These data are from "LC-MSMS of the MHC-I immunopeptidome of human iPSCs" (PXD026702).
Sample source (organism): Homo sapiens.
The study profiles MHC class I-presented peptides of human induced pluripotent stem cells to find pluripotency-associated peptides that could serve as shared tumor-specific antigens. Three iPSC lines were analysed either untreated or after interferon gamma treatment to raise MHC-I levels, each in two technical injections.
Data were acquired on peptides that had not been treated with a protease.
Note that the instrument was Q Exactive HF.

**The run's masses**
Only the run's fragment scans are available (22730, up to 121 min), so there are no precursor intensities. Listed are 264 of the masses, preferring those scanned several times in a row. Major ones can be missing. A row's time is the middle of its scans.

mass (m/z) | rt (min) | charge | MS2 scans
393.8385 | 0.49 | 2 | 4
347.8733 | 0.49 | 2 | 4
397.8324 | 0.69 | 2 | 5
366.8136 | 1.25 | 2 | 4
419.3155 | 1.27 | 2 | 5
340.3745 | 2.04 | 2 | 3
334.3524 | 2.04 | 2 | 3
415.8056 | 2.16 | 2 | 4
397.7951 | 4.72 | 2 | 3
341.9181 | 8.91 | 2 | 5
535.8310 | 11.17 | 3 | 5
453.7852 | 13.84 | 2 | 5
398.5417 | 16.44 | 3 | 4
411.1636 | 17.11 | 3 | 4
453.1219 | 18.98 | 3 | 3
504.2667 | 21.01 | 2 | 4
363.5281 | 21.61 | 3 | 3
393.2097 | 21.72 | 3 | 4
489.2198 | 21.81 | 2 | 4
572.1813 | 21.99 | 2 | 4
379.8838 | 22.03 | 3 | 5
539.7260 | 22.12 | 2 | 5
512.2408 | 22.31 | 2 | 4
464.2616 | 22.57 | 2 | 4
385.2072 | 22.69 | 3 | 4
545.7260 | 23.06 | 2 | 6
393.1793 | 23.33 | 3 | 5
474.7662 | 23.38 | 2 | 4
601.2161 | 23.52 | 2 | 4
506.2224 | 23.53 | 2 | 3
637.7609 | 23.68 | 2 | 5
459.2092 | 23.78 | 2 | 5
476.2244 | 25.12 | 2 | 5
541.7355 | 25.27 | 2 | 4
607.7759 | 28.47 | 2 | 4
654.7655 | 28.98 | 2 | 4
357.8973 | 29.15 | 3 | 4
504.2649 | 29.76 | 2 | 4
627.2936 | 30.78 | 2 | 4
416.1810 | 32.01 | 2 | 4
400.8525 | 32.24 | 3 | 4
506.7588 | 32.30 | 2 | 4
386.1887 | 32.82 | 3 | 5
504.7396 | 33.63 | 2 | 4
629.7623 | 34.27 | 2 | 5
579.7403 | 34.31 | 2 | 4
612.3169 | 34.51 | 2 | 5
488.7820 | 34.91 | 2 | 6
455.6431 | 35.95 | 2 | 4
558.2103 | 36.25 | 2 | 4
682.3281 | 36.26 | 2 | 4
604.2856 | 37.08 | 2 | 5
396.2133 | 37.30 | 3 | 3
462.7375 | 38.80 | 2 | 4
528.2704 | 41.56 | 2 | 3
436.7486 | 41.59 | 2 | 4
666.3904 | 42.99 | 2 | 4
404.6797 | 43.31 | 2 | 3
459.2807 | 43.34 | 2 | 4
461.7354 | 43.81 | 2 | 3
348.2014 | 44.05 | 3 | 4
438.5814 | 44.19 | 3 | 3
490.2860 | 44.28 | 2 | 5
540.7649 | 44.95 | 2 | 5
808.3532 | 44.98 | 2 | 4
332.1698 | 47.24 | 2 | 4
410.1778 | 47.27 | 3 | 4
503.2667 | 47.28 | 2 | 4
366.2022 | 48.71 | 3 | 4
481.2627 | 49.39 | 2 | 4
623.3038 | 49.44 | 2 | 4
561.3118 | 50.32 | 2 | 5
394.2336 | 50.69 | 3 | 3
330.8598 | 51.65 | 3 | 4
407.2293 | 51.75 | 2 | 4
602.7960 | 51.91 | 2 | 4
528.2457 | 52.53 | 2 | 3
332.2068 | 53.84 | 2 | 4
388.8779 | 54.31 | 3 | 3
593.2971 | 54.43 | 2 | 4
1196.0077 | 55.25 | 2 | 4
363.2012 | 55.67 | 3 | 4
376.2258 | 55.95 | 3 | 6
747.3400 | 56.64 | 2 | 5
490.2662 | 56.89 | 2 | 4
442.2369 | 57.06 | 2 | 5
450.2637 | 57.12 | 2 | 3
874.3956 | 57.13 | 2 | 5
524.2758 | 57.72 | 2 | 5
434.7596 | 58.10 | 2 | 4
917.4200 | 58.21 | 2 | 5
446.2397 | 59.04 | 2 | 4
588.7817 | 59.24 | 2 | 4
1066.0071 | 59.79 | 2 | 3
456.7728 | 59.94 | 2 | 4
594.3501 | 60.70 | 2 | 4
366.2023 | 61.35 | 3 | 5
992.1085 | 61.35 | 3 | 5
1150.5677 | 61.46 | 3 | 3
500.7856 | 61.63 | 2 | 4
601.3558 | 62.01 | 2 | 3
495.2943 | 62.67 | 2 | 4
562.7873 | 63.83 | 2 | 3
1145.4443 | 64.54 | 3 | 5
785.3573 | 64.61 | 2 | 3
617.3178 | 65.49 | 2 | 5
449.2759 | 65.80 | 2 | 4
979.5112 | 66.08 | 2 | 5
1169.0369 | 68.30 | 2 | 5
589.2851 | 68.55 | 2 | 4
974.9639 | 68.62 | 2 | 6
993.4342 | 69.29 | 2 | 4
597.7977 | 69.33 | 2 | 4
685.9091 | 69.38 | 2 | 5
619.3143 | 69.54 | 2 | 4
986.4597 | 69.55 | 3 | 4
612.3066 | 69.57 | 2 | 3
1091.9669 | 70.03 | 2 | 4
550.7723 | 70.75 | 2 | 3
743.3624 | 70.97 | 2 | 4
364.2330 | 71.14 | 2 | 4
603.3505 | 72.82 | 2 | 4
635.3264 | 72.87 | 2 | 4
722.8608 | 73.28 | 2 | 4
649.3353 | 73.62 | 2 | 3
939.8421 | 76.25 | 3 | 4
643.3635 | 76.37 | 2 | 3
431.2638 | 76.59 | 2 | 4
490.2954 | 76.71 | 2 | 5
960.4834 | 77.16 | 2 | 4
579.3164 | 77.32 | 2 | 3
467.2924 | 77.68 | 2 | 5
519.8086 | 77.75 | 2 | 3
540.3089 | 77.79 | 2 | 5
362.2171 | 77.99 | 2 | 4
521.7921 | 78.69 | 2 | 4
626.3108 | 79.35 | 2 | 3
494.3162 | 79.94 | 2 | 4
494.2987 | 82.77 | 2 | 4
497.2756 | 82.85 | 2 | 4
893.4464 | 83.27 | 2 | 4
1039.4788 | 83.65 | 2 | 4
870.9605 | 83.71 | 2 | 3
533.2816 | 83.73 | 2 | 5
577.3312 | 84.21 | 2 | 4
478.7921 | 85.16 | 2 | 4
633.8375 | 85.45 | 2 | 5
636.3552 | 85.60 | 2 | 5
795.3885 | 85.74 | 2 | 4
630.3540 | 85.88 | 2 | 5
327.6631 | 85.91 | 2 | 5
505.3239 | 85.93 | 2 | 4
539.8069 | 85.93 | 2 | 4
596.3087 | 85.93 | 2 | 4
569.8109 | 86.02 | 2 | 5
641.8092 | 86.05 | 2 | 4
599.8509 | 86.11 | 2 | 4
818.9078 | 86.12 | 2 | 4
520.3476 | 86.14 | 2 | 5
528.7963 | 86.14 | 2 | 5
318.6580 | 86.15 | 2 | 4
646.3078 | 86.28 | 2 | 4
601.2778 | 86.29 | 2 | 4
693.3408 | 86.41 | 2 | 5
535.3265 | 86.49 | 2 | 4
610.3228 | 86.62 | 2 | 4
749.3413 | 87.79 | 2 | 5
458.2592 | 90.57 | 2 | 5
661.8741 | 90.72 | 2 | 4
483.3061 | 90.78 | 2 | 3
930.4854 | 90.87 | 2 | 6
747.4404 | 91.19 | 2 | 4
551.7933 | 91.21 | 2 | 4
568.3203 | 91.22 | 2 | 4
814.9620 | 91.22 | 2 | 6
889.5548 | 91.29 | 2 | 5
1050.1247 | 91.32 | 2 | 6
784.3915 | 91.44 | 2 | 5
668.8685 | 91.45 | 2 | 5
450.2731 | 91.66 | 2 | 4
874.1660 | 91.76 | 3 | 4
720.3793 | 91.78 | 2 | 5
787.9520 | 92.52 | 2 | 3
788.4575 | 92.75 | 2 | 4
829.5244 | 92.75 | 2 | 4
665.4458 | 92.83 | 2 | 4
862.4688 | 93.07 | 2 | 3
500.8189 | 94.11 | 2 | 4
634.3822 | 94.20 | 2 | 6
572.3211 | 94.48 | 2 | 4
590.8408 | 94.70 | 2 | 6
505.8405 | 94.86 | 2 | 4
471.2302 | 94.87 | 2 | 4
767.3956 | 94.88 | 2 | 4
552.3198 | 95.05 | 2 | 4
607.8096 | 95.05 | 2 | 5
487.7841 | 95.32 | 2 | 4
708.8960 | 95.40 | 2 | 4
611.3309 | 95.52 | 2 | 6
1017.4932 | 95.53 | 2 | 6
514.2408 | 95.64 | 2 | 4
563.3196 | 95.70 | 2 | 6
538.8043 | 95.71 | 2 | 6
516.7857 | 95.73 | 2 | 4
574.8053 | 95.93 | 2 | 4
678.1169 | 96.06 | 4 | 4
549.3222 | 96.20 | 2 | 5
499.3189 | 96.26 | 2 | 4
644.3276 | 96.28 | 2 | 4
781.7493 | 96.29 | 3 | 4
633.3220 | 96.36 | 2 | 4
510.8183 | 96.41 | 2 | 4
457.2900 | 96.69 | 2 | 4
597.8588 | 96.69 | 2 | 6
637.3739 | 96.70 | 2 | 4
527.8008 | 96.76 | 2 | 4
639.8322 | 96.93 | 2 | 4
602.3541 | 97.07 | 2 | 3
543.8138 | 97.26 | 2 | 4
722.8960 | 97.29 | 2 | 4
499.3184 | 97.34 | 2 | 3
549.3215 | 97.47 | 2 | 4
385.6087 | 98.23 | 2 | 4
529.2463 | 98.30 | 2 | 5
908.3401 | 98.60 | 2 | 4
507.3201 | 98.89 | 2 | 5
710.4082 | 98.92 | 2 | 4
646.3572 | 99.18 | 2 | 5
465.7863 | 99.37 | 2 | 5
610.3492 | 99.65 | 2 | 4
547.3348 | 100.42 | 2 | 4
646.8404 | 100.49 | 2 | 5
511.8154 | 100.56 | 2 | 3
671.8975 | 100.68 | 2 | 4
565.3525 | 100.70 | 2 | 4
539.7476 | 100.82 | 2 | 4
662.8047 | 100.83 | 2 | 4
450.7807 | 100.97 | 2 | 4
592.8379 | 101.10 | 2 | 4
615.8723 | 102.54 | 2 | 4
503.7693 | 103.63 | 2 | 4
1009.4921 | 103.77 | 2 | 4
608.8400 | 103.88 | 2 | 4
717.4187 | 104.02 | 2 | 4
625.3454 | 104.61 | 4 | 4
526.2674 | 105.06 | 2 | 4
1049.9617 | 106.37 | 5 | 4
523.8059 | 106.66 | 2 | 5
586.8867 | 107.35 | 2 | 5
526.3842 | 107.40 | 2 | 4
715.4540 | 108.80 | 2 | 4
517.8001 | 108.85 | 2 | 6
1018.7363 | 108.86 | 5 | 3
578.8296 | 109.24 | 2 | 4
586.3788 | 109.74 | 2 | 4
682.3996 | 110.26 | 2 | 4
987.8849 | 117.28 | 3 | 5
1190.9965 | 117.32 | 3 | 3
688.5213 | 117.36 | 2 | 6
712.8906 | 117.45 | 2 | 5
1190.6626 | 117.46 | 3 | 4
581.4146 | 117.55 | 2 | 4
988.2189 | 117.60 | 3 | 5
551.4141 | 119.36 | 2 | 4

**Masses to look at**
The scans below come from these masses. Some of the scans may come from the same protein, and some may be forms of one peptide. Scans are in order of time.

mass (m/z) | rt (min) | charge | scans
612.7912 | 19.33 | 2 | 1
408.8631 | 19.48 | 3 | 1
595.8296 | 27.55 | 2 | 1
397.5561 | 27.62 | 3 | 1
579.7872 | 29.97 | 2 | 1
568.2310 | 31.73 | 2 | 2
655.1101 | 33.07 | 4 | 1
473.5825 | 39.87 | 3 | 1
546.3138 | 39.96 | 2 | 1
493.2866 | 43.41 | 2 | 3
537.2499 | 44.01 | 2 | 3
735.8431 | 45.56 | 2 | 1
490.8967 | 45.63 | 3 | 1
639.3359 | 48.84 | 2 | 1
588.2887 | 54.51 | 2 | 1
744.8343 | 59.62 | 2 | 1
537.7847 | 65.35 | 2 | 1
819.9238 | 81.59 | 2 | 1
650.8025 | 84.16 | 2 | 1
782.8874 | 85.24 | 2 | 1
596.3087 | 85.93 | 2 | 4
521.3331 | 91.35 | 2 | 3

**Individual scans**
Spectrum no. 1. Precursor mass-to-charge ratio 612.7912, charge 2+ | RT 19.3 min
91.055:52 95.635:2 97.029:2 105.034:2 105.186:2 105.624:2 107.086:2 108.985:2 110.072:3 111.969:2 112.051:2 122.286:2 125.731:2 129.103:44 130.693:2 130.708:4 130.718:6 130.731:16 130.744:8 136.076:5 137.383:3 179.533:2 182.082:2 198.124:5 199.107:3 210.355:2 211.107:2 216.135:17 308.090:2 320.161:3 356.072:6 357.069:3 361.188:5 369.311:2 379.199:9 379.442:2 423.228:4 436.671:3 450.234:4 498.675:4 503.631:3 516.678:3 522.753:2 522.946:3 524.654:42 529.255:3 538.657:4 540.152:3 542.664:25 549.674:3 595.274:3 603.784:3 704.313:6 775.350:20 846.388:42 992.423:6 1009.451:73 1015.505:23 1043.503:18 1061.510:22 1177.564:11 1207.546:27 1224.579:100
ID: SKYAADRNHY
Reliability: 0.99
From: Y-box-binding protein 1 (YBX1, P67809)
Annotation: 110.072: H immonium, 136.076: Y immonium, 182.082: y1, 198.124: b2-H2O, 199.107: b2-NH3, 216.135: b2, 361.188: b3-H2O, 379.199: b3, 450.234: b4, 603.784: precursor-H2O 2+, 704.313: y5, 775.350: y6, 846.388: y7, 992.423: y8-NH3, 1009.451: y8, 1015.505: a9, 1043.503: b9, 1224.579: precursor

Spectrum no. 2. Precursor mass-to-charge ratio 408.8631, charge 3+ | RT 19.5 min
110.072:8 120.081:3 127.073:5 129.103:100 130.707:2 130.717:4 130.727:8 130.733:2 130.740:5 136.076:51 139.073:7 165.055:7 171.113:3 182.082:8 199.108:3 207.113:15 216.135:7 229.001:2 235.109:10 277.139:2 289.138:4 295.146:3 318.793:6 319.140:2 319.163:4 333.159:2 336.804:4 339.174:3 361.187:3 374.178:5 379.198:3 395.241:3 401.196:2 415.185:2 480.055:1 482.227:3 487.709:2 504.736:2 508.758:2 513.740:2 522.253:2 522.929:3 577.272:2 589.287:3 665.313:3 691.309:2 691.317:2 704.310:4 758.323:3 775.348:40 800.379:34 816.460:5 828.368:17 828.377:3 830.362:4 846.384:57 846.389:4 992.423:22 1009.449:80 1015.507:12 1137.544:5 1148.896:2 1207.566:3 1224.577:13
Same neutral mass as scan 1, in a different charge state and at about the same time. The peaks in common include scan 1's b2, b3, y1, y5, y6, y7 and y8.
ID: SKYAADRNHY
Reliability: 0.99
From: Y-box-binding protein 1 (YBX1, P67809)
Annotation: 110.072: H immonium, 136.076: Y immonium, 182.082: y1, 199.108: b2-NH3, 207.113: int YA-CO, 216.135: b2, 235.109: int YA, 295.146: y4 2+, 319.140: y2, 361.187: b3-H2O, 379.198: b3, 415.185: y7-NH3 2+, 513.740: b9-NH3 2+, 522.253: b9 2+, 589.287: y4, 704.310: y5, 758.323: y6-NH3, 775.348: y6, 828.377: y7-H2O, 846.384: y7, 992.423: y8-NH3, 1009.449: y8, 1137.544: y9, 1224.577: precursor

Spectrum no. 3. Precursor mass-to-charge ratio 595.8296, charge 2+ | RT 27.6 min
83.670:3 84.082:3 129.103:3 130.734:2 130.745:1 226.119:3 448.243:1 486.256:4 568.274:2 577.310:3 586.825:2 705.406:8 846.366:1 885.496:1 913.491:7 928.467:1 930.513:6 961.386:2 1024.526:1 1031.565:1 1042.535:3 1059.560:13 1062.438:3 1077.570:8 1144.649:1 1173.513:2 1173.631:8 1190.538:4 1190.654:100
ID: RKYEKPQEL
Reliability: 0.99
From: Lysine-specific demethylase 2B (KDM2B, Q8NHM5)
Annotation: 84.082: K-NH3 immonium, 486.256: y4, 577.310: b4, 586.825: precursor-H2O 2+, 705.406: b5, 913.491: b7-NH3, 930.513: b7, 1031.565: a8, 1042.535: b8-NH3, 1059.560: b8, 1190.654: precursor
Likely also present: KTDYDTREY, 2+, precursor 595.77. Ions: 568.274: y4, 846.366: y6, 961.386: y7, 1062.438: y8

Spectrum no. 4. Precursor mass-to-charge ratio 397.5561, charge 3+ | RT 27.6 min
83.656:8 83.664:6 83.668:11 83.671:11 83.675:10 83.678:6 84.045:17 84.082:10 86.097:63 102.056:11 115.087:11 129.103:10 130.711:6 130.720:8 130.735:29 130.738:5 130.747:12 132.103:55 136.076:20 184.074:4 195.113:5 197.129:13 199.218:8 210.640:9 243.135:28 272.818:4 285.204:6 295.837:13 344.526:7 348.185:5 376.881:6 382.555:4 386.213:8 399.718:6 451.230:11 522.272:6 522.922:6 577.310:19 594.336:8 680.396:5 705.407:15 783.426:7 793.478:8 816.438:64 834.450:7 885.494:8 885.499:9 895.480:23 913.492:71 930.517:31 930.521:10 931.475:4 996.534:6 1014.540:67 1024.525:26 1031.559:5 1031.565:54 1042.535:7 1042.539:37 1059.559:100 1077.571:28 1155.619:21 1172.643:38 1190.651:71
Same neutral mass as scan 3, in a different charge state and at about the same time. The peaks in common include scan 3's b4, b5, b7 and b8.
ID: RKYEKPQEL
Reliability: 0.99
From: Lysine-specific demethylase 2B (KDM2B, Q8NHM5)
Annotation: 84.045: E-H2O immonium, 84.082: K-NH3 immonium, 86.097: L/I immonium, 102.056: E immonium, 132.103: y1, 136.076: Y immonium, 243.135: y2-H2O, 285.204: b2, 577.310: b4, 705.407: b5, 913.492: b7-NH3, 930.517: b7, 1031.565: a8, 1042.535: b8-NH3, 1059.559: b8, 1190.651: precursor

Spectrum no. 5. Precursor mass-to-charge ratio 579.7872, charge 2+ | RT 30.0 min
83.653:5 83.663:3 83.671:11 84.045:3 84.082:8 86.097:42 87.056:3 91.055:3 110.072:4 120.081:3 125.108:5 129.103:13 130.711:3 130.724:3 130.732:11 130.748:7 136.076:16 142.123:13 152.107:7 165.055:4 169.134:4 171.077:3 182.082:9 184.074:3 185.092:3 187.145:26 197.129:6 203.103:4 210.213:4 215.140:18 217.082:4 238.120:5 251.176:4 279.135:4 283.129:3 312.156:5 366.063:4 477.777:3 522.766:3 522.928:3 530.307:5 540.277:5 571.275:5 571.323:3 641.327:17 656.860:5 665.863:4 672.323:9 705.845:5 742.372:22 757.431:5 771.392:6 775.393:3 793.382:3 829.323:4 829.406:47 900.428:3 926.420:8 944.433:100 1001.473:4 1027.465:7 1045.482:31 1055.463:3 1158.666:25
ID: LTDSTTRTTY
Reliability: 0.99
From: Mucin-3A (MUC3A, Q02505)
Annotation: 86.097: L/I immonium, 136.076: Y immonium, 182.082: y1, 185.092: int TT-H2O, 187.145: a2, 197.129: b2-H2O, 203.103: int TT, 215.140: b2, 217.082: int TD, 283.129: y2, 312.156: b3-H2O, 540.277: y4, 571.275: precursor-NH3 2+, 641.327: y5, 742.372: y6, 775.393: b7, 829.406: y7, 926.420: y8-H2O, 944.433: y8, 1027.465: y9-H2O, 1045.482: y9

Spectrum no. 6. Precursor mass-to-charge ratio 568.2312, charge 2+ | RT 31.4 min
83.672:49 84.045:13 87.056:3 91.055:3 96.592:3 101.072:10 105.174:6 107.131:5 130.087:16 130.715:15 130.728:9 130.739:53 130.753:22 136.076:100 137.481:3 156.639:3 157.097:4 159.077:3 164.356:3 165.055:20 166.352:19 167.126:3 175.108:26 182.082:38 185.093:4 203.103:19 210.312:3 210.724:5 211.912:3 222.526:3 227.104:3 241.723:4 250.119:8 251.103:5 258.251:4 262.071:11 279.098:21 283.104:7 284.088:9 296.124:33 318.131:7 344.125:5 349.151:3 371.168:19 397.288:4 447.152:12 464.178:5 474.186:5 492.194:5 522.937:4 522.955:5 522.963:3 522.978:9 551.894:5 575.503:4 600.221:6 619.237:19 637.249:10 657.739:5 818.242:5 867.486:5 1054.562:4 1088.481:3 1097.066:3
ID: TTDSSYGQNY
Reliability: 0.99
From: TATA-binding protein-associated factor 2N (TAF15, Q92804)
Annotation: 84.045: Q-NH3 immonium, 87.056: N immonium, 101.072: Q immonium, 136.076: Y immonium, 175.108: a2, 182.082: y1, 185.093: b2-H2O, 203.103: b2, 279.098: y2-NH3, 296.124: y2, 318.131: b3, 349.151: int YGQ, 464.178: y4-NH3, 474.186: b5-H2O, 492.194: b5, 637.249: b6-H2O

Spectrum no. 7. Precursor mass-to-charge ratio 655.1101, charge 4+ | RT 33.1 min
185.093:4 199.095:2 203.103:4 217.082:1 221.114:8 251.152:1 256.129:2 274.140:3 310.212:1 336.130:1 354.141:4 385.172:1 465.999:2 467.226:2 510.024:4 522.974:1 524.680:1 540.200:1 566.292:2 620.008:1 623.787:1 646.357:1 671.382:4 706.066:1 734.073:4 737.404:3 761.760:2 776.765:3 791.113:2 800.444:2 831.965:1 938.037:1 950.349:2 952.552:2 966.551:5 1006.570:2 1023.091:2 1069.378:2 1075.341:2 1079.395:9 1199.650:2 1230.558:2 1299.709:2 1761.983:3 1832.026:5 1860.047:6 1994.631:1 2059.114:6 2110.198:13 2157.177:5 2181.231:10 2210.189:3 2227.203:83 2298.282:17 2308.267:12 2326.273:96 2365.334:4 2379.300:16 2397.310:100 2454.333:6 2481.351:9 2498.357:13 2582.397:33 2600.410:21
ID: TDHLVKTHTRVSVQRTQAPAVATT
Reliability: 0.90
From: Small ribosomal subunit protein uS5 (RPS2, P15880)
Annotation: 203.103: y2-H2O, 217.082: b2, 221.114: y2, 251.152: int HL, 274.140: y3-H2O, 336.130: b3-H2O, 354.141: b3, 467.226: b4, 566.292: b5, 2059.114: b18, 2210.189: b20-NH3, 2227.203: b20, 2298.282: a21, 2308.267: b21-H2O, 2326.273: b21, 2379.300: b22-H2O, 2397.310: b22, 2481.351: b23-NH3, 2498.357: b23

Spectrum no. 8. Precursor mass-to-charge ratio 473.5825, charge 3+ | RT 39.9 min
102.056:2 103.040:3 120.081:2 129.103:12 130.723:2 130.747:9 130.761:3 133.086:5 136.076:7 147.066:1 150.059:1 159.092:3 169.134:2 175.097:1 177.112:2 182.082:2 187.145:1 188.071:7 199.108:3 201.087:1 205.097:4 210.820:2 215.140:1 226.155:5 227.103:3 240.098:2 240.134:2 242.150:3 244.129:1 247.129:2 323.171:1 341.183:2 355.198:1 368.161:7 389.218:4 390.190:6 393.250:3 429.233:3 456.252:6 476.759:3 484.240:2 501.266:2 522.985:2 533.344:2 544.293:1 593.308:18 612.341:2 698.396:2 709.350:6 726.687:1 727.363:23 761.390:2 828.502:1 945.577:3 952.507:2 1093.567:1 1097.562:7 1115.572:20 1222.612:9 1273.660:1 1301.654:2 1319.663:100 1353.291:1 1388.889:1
ID: VPEKEKDPKYW
Reliability: 0.99
From: Alkaline phosphatase, tissue-nonspecific isozyme (ALPL, P05186)
Annotation: 102.056: E immonium, 136.076: Y immonium, 159.092: W immonium, 169.134: a2, 199.108: int PE-CO, 205.097: y1, 226.155: int PK, 227.103: int PE, 244.129: int KD, 341.183: int KDP, 355.198: int PEK, 368.161: y2, 389.218: int PKY, 484.240: int PEKE, 501.266: int KEKD, 593.308: y4, 727.363: int PEKEKD, 1093.567: y8, 1222.612: y9, 1301.654: y10-H2O, 1319.663: y10

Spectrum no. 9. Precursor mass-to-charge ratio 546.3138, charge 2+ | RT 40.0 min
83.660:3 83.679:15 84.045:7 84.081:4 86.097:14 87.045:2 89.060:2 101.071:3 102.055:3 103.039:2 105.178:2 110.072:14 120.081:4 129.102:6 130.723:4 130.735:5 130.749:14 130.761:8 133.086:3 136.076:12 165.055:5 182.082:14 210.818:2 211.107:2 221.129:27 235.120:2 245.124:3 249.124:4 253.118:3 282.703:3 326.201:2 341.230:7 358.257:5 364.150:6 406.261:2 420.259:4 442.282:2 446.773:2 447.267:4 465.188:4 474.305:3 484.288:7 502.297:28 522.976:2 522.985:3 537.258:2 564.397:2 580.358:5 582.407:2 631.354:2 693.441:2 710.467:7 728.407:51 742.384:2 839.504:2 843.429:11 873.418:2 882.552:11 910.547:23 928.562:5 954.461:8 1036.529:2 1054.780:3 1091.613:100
ID: RLAKLQEAY
Reliability: 0.99
From: Protein Jumonji (JARID2, Q92833)
Annotation: 84.045: E-H2O immonium, 84.081: K-NH3 immonium, 86.097: L/I immonium, 101.071: Q immonium, 102.055: E immonium, 136.076: Y immonium, 182.082: y1, 253.118: y2, 282.703: b5-H2O 2+, 341.230: b3, 364.150: y3-H2O, 420.259: b7 2+, 446.773: b8-H2O 2+, 447.267: b8-NH3 2+, 564.397: b5-H2O, 582.407: b5, 693.441: b6-NH3, 710.467: b6, 839.504: b7, 882.552: a8, 910.547: b8
Likely also present: TFDPQRQTV, 2+, precursor 546.28. Ions: 249.124: b2, 631.354: y5, 728.407: y6, 843.429: y7, 873.418: b7

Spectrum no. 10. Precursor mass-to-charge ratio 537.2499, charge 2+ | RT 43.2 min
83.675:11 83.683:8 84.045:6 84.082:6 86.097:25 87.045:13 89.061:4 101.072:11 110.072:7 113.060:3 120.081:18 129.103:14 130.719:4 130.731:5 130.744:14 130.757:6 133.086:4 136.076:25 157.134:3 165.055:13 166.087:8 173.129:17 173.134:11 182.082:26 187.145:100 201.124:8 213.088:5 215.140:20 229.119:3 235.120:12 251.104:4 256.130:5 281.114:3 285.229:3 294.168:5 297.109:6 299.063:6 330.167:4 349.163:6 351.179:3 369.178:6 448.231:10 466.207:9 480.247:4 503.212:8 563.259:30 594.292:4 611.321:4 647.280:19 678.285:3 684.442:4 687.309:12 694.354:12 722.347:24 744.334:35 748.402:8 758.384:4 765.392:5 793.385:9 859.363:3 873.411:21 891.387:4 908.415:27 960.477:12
ID: TLDPHNVDY
Reliability: 0.95
From: Alkaline phosphatase, tissue-nonspecific isozyme (ALPL, P05186)
Annotation: 86.097: L/I immonium, 110.072: H immonium, 136.076: Y immonium, 182.082: y1, 187.145: a2, 215.140: b2, 297.109: y2, 330.167: b3, 349.163: int PHN, 351.179: int HNV, 448.231: int PHNV, 466.207: int HNVD, 563.259: int PHNVD, 647.280: y5, 744.334: y6, 859.363: y7

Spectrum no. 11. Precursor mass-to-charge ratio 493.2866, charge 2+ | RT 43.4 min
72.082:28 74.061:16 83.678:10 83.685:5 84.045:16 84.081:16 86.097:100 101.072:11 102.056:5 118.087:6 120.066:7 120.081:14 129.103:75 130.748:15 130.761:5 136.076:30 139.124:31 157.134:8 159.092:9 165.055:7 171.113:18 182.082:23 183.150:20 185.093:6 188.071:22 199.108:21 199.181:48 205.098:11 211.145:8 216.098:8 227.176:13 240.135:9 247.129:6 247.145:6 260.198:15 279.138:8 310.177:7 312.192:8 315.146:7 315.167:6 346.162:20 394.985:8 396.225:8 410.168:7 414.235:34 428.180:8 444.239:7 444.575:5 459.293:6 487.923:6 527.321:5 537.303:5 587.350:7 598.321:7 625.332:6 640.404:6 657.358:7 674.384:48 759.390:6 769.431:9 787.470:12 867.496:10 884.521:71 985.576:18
ID: TPISQAQKL
Reliability: 0.90
Alternative assignments: TPLSQVNKV [0.05]
From: E1A-binding protein p400 (EP400, Q96L91)
Annotation, taking the likeliest candidate: 74.061: a1, 84.045: Q-NH3 immonium, 84.081: K-NH3 immonium, 86.097: L/I immonium, 101.072: Q immonium, 171.113: a2, 199.108: b2, 260.198: y2, 312.192: b3, 459.293: y4, 587.350: y5, 598.321: b6, 625.332: int PISQAQ, 657.358: y6-NH3, 674.384: y6, 787.470: y7, 867.496: y8-NH3, 884.521: y8

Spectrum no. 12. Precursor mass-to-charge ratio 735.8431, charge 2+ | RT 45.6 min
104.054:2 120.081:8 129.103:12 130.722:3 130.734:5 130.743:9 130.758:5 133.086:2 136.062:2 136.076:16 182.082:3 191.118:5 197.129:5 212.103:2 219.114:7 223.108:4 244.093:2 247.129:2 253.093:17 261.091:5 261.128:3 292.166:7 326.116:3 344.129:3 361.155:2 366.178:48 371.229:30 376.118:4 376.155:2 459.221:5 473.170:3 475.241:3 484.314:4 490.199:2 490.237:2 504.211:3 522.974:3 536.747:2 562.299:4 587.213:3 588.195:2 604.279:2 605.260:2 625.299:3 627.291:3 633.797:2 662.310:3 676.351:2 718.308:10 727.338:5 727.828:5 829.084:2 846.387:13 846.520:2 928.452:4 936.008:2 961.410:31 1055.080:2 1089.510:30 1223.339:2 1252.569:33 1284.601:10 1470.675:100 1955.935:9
ID: FAYKDQNENRW
Reliability: 0.99
From: Protein SCAF11 (SCAF11, Q99590)
Annotation: 120.081: F immonium, 136.076: Y immonium, 191.118: a2, 219.114: b2, 475.241: y3, 536.747: y8-NH3 2+, 604.279: y4, 625.299: b5, 633.797: b10 2+, 662.310: y10 2+, 727.338: precursor-NH3 2+, 846.387: y6, 961.410: y7, 1089.510: y8, 1252.569: y9, 1470.675: precursor

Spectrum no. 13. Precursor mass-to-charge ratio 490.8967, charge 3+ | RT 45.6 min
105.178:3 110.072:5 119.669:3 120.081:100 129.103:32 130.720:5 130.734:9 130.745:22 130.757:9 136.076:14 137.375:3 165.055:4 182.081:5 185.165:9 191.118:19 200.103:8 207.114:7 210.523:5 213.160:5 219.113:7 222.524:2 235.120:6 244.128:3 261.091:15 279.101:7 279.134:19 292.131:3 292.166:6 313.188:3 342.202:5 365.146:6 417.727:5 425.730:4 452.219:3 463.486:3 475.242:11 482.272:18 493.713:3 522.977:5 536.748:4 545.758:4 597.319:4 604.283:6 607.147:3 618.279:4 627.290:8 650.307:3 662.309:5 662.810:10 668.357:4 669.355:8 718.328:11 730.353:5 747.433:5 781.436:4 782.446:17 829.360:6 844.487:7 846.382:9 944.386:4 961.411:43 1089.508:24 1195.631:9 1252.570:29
The same neutral mass as scan 12, at another charge and at about the same time. Shared peaks include that scan's b2, y3, y4, y6, y7, y8, y9 and y10 2+.
ID: FAYKDQNENRW
Reliability: 0.99
From: Protein SCAF11 (SCAF11, Q99590)
Annotation: 120.081: F immonium, 136.076: Y immonium, 191.118: a2, 219.113: b2, 244.128: int KD, 292.166: int YK, 475.242: y3, 536.748: y8-NH3 2+, 604.283: y4, 618.279: y9-NH3 2+, 662.309: y10 2+, 718.328: y5, 829.360: y6-NH3, 846.382: y6, 944.386: y7-NH3, 961.411: y7, 1089.508: y8, 1252.570: y9

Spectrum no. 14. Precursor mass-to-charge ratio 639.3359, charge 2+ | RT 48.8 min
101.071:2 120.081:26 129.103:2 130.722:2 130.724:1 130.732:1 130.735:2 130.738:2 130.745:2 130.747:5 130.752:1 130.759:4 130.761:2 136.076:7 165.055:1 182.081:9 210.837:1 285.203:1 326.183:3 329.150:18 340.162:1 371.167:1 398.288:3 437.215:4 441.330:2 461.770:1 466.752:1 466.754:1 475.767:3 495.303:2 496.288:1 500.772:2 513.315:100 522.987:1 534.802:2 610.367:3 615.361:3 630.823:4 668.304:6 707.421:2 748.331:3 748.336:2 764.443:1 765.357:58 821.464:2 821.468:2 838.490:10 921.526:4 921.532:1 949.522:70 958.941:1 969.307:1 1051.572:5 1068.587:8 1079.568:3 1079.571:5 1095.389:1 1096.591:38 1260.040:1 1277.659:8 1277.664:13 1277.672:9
ID: RKLDPPGGQFY
Reliability: 0.99
From: CD2 antigen cytoplasmic tail-binding protein 2 (CD2BP2, O95400)
Annotation: 101.071: Q immonium, 120.081: F immonium, 136.076: Y immonium, 182.081: y1, 285.203: b2, 329.150: y2, 340.162: int PGGQ, 398.288: b3, 437.215: int PPGGQ, 466.752: b9-NH3 2+, 495.303: b4-H2O, 496.288: b4-NH3, 513.315: b4, 610.367: b5, 630.823: precursor-NH3 2+, 668.304: y6, 707.421: b6, 748.331: y7-NH3, 764.443: b7, 765.357: y7, 821.464: b8, 921.526: a9, 949.522: b9, 1079.568: b10-NH3, 1096.591: b10, 1277.664: precursor

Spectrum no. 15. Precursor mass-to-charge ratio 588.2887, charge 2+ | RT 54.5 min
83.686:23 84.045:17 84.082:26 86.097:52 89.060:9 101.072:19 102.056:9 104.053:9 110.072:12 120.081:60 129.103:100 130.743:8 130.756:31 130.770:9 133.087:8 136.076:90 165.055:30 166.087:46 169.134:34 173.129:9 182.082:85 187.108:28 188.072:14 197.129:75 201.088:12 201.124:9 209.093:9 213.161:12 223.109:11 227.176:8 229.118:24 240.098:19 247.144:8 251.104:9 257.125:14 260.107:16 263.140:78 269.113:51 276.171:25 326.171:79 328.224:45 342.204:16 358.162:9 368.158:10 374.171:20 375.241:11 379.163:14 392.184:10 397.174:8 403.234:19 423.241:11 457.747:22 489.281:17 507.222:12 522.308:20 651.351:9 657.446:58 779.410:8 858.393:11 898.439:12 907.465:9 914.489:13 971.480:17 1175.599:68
ID: FKFVEQQSY
Reliability: 0.99
From: Protein SCAF11 (SCAF11, Q99590)
Annotation: 84.045: E-H2O immonium, 84.082: K-NH3 immonium, 101.072: Q immonium, 102.056: E immonium, 120.081: F immonium, 136.076: Y immonium, 182.082: y1, 251.104: y2-H2O, 269.113: y2, 276.171: b2, 375.241: int KFV, 379.163: y3-H2O, 397.174: y3, 423.241: b3, 507.222: y4-H2O, 522.308: b4, 651.351: b5, 779.410: b6, 907.465: b7

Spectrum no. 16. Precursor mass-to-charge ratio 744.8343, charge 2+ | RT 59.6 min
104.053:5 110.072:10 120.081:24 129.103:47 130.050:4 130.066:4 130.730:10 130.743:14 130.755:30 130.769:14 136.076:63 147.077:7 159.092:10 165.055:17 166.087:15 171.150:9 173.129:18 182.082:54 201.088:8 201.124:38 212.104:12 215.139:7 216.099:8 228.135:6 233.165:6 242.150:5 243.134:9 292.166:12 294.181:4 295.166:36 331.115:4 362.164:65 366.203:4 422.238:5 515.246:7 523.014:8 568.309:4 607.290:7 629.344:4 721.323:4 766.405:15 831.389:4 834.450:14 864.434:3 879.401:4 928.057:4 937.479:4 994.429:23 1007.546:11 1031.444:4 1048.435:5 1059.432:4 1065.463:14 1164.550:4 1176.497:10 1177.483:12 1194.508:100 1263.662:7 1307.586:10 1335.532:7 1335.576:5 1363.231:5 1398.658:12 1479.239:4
ID: YKWENTGDAELY
Reliability: 0.98
From: CD2 antigen cytoplasmic tail-binding protein 2 (CD2BP2, O95400)
Annotation: 136.076: Y immonium, 159.092: W immonium, 182.082: y1, 201.088: int AE, 215.139: int EL-CO, 216.099: int NT, 243.134: int EL, 292.166: b2, 295.166: y2, 607.290: b4, 879.401: b7, 994.429: b8, 1048.435: b9-NH3, 1065.463: b9, 1176.497: b10-H2O, 1177.483: b10-NH3, 1194.508: b10, 1307.586: b11

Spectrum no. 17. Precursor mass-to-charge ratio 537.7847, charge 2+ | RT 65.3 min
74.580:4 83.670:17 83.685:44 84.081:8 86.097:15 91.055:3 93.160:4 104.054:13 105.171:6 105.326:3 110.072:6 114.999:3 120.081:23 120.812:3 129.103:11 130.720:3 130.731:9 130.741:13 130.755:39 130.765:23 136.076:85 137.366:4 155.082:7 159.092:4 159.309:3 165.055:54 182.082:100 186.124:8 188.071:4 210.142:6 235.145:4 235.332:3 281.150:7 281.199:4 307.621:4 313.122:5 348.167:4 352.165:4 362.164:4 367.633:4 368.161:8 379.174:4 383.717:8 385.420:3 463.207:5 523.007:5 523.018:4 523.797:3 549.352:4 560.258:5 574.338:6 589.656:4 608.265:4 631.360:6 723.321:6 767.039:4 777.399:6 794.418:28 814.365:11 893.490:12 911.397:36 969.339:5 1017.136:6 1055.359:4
ID: GKIQFGYVY
Reliability: 0.99
From: Protein YIPF5 (YIPF5, Q969M3)
Annotation: 84.081: K-NH3 immonium, 86.097: L/I immonium, 120.081: F immonium, 136.076: Y immonium, 182.082: y1, 186.124: b2, 281.150: y2, 281.199: b3-H2O, 368.161: int FGY, 574.338: b5, 631.360: b6, 777.399: b7-NH3, 794.418: b7, 893.490: b8

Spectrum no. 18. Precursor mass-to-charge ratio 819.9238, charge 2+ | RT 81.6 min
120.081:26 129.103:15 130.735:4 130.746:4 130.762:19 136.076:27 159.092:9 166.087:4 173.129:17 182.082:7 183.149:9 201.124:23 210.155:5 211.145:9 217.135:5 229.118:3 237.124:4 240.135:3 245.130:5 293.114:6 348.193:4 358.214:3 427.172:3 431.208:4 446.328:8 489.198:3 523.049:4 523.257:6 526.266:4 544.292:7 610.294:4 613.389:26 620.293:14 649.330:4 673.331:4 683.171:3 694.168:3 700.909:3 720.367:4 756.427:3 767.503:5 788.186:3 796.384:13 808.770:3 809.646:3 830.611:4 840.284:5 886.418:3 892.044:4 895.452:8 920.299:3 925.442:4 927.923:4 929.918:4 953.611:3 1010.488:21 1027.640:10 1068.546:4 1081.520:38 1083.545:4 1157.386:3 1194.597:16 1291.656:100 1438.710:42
ID: TVFPLADVSRIEEY
Reliability: 0.99
From: Cell surface hyaluronidase CEMIP2 (CEMIP2, Q9UHN6)
Annotation: 120.081: F immonium, 136.076: Y immonium, 173.129: a2, 182.082: y1, 183.149: int PL-CO, 201.124: b2, 211.145: int PL, 217.135: int FP-CO, 245.130: int FP, 293.114: y2-H2O, 348.193: b3, 358.214: int FPL, 796.384: y6, 895.452: y7, 1010.488: y8, 1081.520: y9, 1194.597: y10, 1291.656: y11

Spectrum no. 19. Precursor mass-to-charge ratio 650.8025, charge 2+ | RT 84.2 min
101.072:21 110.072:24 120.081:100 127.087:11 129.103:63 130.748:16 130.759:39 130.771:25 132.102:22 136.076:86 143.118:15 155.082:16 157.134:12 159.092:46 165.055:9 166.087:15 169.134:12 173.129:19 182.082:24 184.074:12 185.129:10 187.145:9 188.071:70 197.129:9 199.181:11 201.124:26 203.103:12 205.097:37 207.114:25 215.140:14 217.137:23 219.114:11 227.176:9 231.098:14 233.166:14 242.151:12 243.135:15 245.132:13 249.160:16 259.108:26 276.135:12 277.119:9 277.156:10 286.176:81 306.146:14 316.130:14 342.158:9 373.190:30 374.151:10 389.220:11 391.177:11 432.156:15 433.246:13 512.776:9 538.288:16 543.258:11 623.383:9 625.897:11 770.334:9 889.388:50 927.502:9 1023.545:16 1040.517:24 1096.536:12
ID: no reliable match

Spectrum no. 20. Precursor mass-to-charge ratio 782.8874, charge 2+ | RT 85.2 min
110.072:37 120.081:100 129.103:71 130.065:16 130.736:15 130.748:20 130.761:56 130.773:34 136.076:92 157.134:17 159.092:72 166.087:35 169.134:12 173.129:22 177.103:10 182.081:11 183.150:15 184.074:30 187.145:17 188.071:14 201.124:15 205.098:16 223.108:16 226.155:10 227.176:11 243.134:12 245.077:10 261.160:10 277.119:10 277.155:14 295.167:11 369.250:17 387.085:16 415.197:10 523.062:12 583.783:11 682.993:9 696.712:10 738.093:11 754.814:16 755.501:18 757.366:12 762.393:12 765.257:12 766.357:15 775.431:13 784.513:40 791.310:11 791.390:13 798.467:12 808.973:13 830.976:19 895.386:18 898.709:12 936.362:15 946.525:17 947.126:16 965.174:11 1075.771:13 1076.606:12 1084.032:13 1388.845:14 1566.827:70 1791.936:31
ID: unassigned

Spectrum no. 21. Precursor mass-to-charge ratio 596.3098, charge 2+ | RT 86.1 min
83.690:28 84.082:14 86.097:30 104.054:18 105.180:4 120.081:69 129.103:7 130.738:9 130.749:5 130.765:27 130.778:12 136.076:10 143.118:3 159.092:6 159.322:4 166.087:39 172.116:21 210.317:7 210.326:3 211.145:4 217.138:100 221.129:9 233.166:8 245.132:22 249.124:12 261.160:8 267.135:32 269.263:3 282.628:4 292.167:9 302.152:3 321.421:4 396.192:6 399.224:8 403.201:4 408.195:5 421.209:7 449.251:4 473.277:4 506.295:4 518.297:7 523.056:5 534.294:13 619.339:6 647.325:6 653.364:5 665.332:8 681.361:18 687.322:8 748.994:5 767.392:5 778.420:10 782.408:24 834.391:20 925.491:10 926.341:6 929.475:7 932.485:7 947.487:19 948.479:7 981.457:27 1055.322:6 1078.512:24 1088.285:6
ID: LMYSIGIFFT
Reliability: 0.99
From: Proton-coupled amino acid transporter 3 (SLC36A3, Q495N2)
Annotation: 86.097: L/I immonium, 104.054: M immonium, 120.081: F immonium, 136.076: Y immonium, 217.138: a2, 233.166: int IF-CO, 245.132: b2, 249.124: y2-H2O, 261.160: int IF, 267.135: y2, 396.192: y3-H2O, 408.195: b3, 421.209: int YSIG, 647.325: b6-H2O, 665.332: b6, 778.420: b7, 925.491: b8, 929.475: y8-H2O, 947.487: y8

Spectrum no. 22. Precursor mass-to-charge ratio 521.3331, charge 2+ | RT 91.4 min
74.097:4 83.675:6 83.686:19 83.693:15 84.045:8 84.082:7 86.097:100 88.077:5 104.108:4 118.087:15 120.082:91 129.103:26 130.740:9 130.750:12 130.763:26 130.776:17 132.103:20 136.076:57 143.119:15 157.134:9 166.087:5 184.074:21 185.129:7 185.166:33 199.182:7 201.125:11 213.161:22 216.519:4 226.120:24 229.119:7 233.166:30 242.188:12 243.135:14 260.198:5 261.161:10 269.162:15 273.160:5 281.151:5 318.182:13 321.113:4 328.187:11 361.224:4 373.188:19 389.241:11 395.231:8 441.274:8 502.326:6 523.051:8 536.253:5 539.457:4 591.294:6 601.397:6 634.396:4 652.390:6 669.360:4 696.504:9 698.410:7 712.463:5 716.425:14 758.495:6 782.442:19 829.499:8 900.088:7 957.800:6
ID: VLIDVLKEL
Reliability: 0.99
From: CCR4-NOT transcription complex subunit 1 (CNOT1, A5YKK6)
Annotation: 84.045: E-H2O immonium, 84.082: K-NH3 immonium, 86.097: L/I immonium, 132.103: y1, 185.166: a2, 213.161: b2, 243.135: y2-H2O, 328.187: int IDV, 389.241: y3, 441.274: b4, 502.326: y4, 601.397: y5, 698.410: y6-H2O, 716.425: y6, 829.499: y7

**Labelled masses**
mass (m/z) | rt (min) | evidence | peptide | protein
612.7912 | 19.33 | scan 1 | SKYAADRNHY | YBX1
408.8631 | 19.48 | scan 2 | SKYAADRNHY | YBX1
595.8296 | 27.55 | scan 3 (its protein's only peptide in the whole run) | RKYEKPQEL | KDM2B (rests on one peptide)
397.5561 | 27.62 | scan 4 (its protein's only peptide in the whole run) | RKYEKPQEL | KDM2B (rests on one peptide)
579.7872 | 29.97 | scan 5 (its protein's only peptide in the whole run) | LTDSTTRTTY | MUC3A (rests on one peptide)
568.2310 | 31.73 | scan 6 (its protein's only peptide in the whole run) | TTDSSYGQNY | TAF15 (rests on one peptide)
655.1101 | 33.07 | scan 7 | TDHLVKTHTRVSVQRTQAPAVATT | RPS2
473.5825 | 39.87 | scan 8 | VPEKEKDPKYW | ALPL
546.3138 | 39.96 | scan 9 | RLAKLQEAY | JARID2
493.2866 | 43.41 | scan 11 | TPISQAQKL | EP400
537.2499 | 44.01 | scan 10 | TLDPHNVDY | ALPL
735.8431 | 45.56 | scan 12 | FAYKDQNENRW | SCAF11
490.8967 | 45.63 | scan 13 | FAYKDQNENRW | SCAF11
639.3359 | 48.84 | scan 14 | RKLDPPGGQFY | CD2BP2
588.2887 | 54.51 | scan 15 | FKFVEQQSY | SCAF11
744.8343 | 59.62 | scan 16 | YKWENTGDAELY | CD2BP2
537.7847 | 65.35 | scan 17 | GKIQFGYVY | YIPF5
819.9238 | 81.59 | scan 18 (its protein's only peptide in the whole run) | TVFPLADVSRIEEY | CEMIP2 (rests on one peptide)
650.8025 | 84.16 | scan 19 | not assigned | -
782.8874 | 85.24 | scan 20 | not assigned | -
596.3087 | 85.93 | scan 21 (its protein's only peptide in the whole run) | LMYSIGIFFT | SLC36A3 (rests on one peptide)
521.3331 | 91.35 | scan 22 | VLIDVLKEL | CNOT1

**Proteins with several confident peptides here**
- Scans 8 and 10: 2 peptides of Alkaline phosphatase, tissue-nonspecific isozyme (ALPL, P05186). These scans cover residues 19-29 and 277-285 of its 524 residues.
- Scans 12, 13 and 15: 2 peptides of Protein SCAF11 (SCAF11, Q99590). These scans cover residues 1087-1097 and 1115-1123 of its 1463 residues.
- Scans 14 and 16: 2 peptides of CD2 antigen cytoplasmic tail-binding protein 2 (CD2BP2, O95400). These scans cover residues 285-296 and 320-330 of its 341 residues.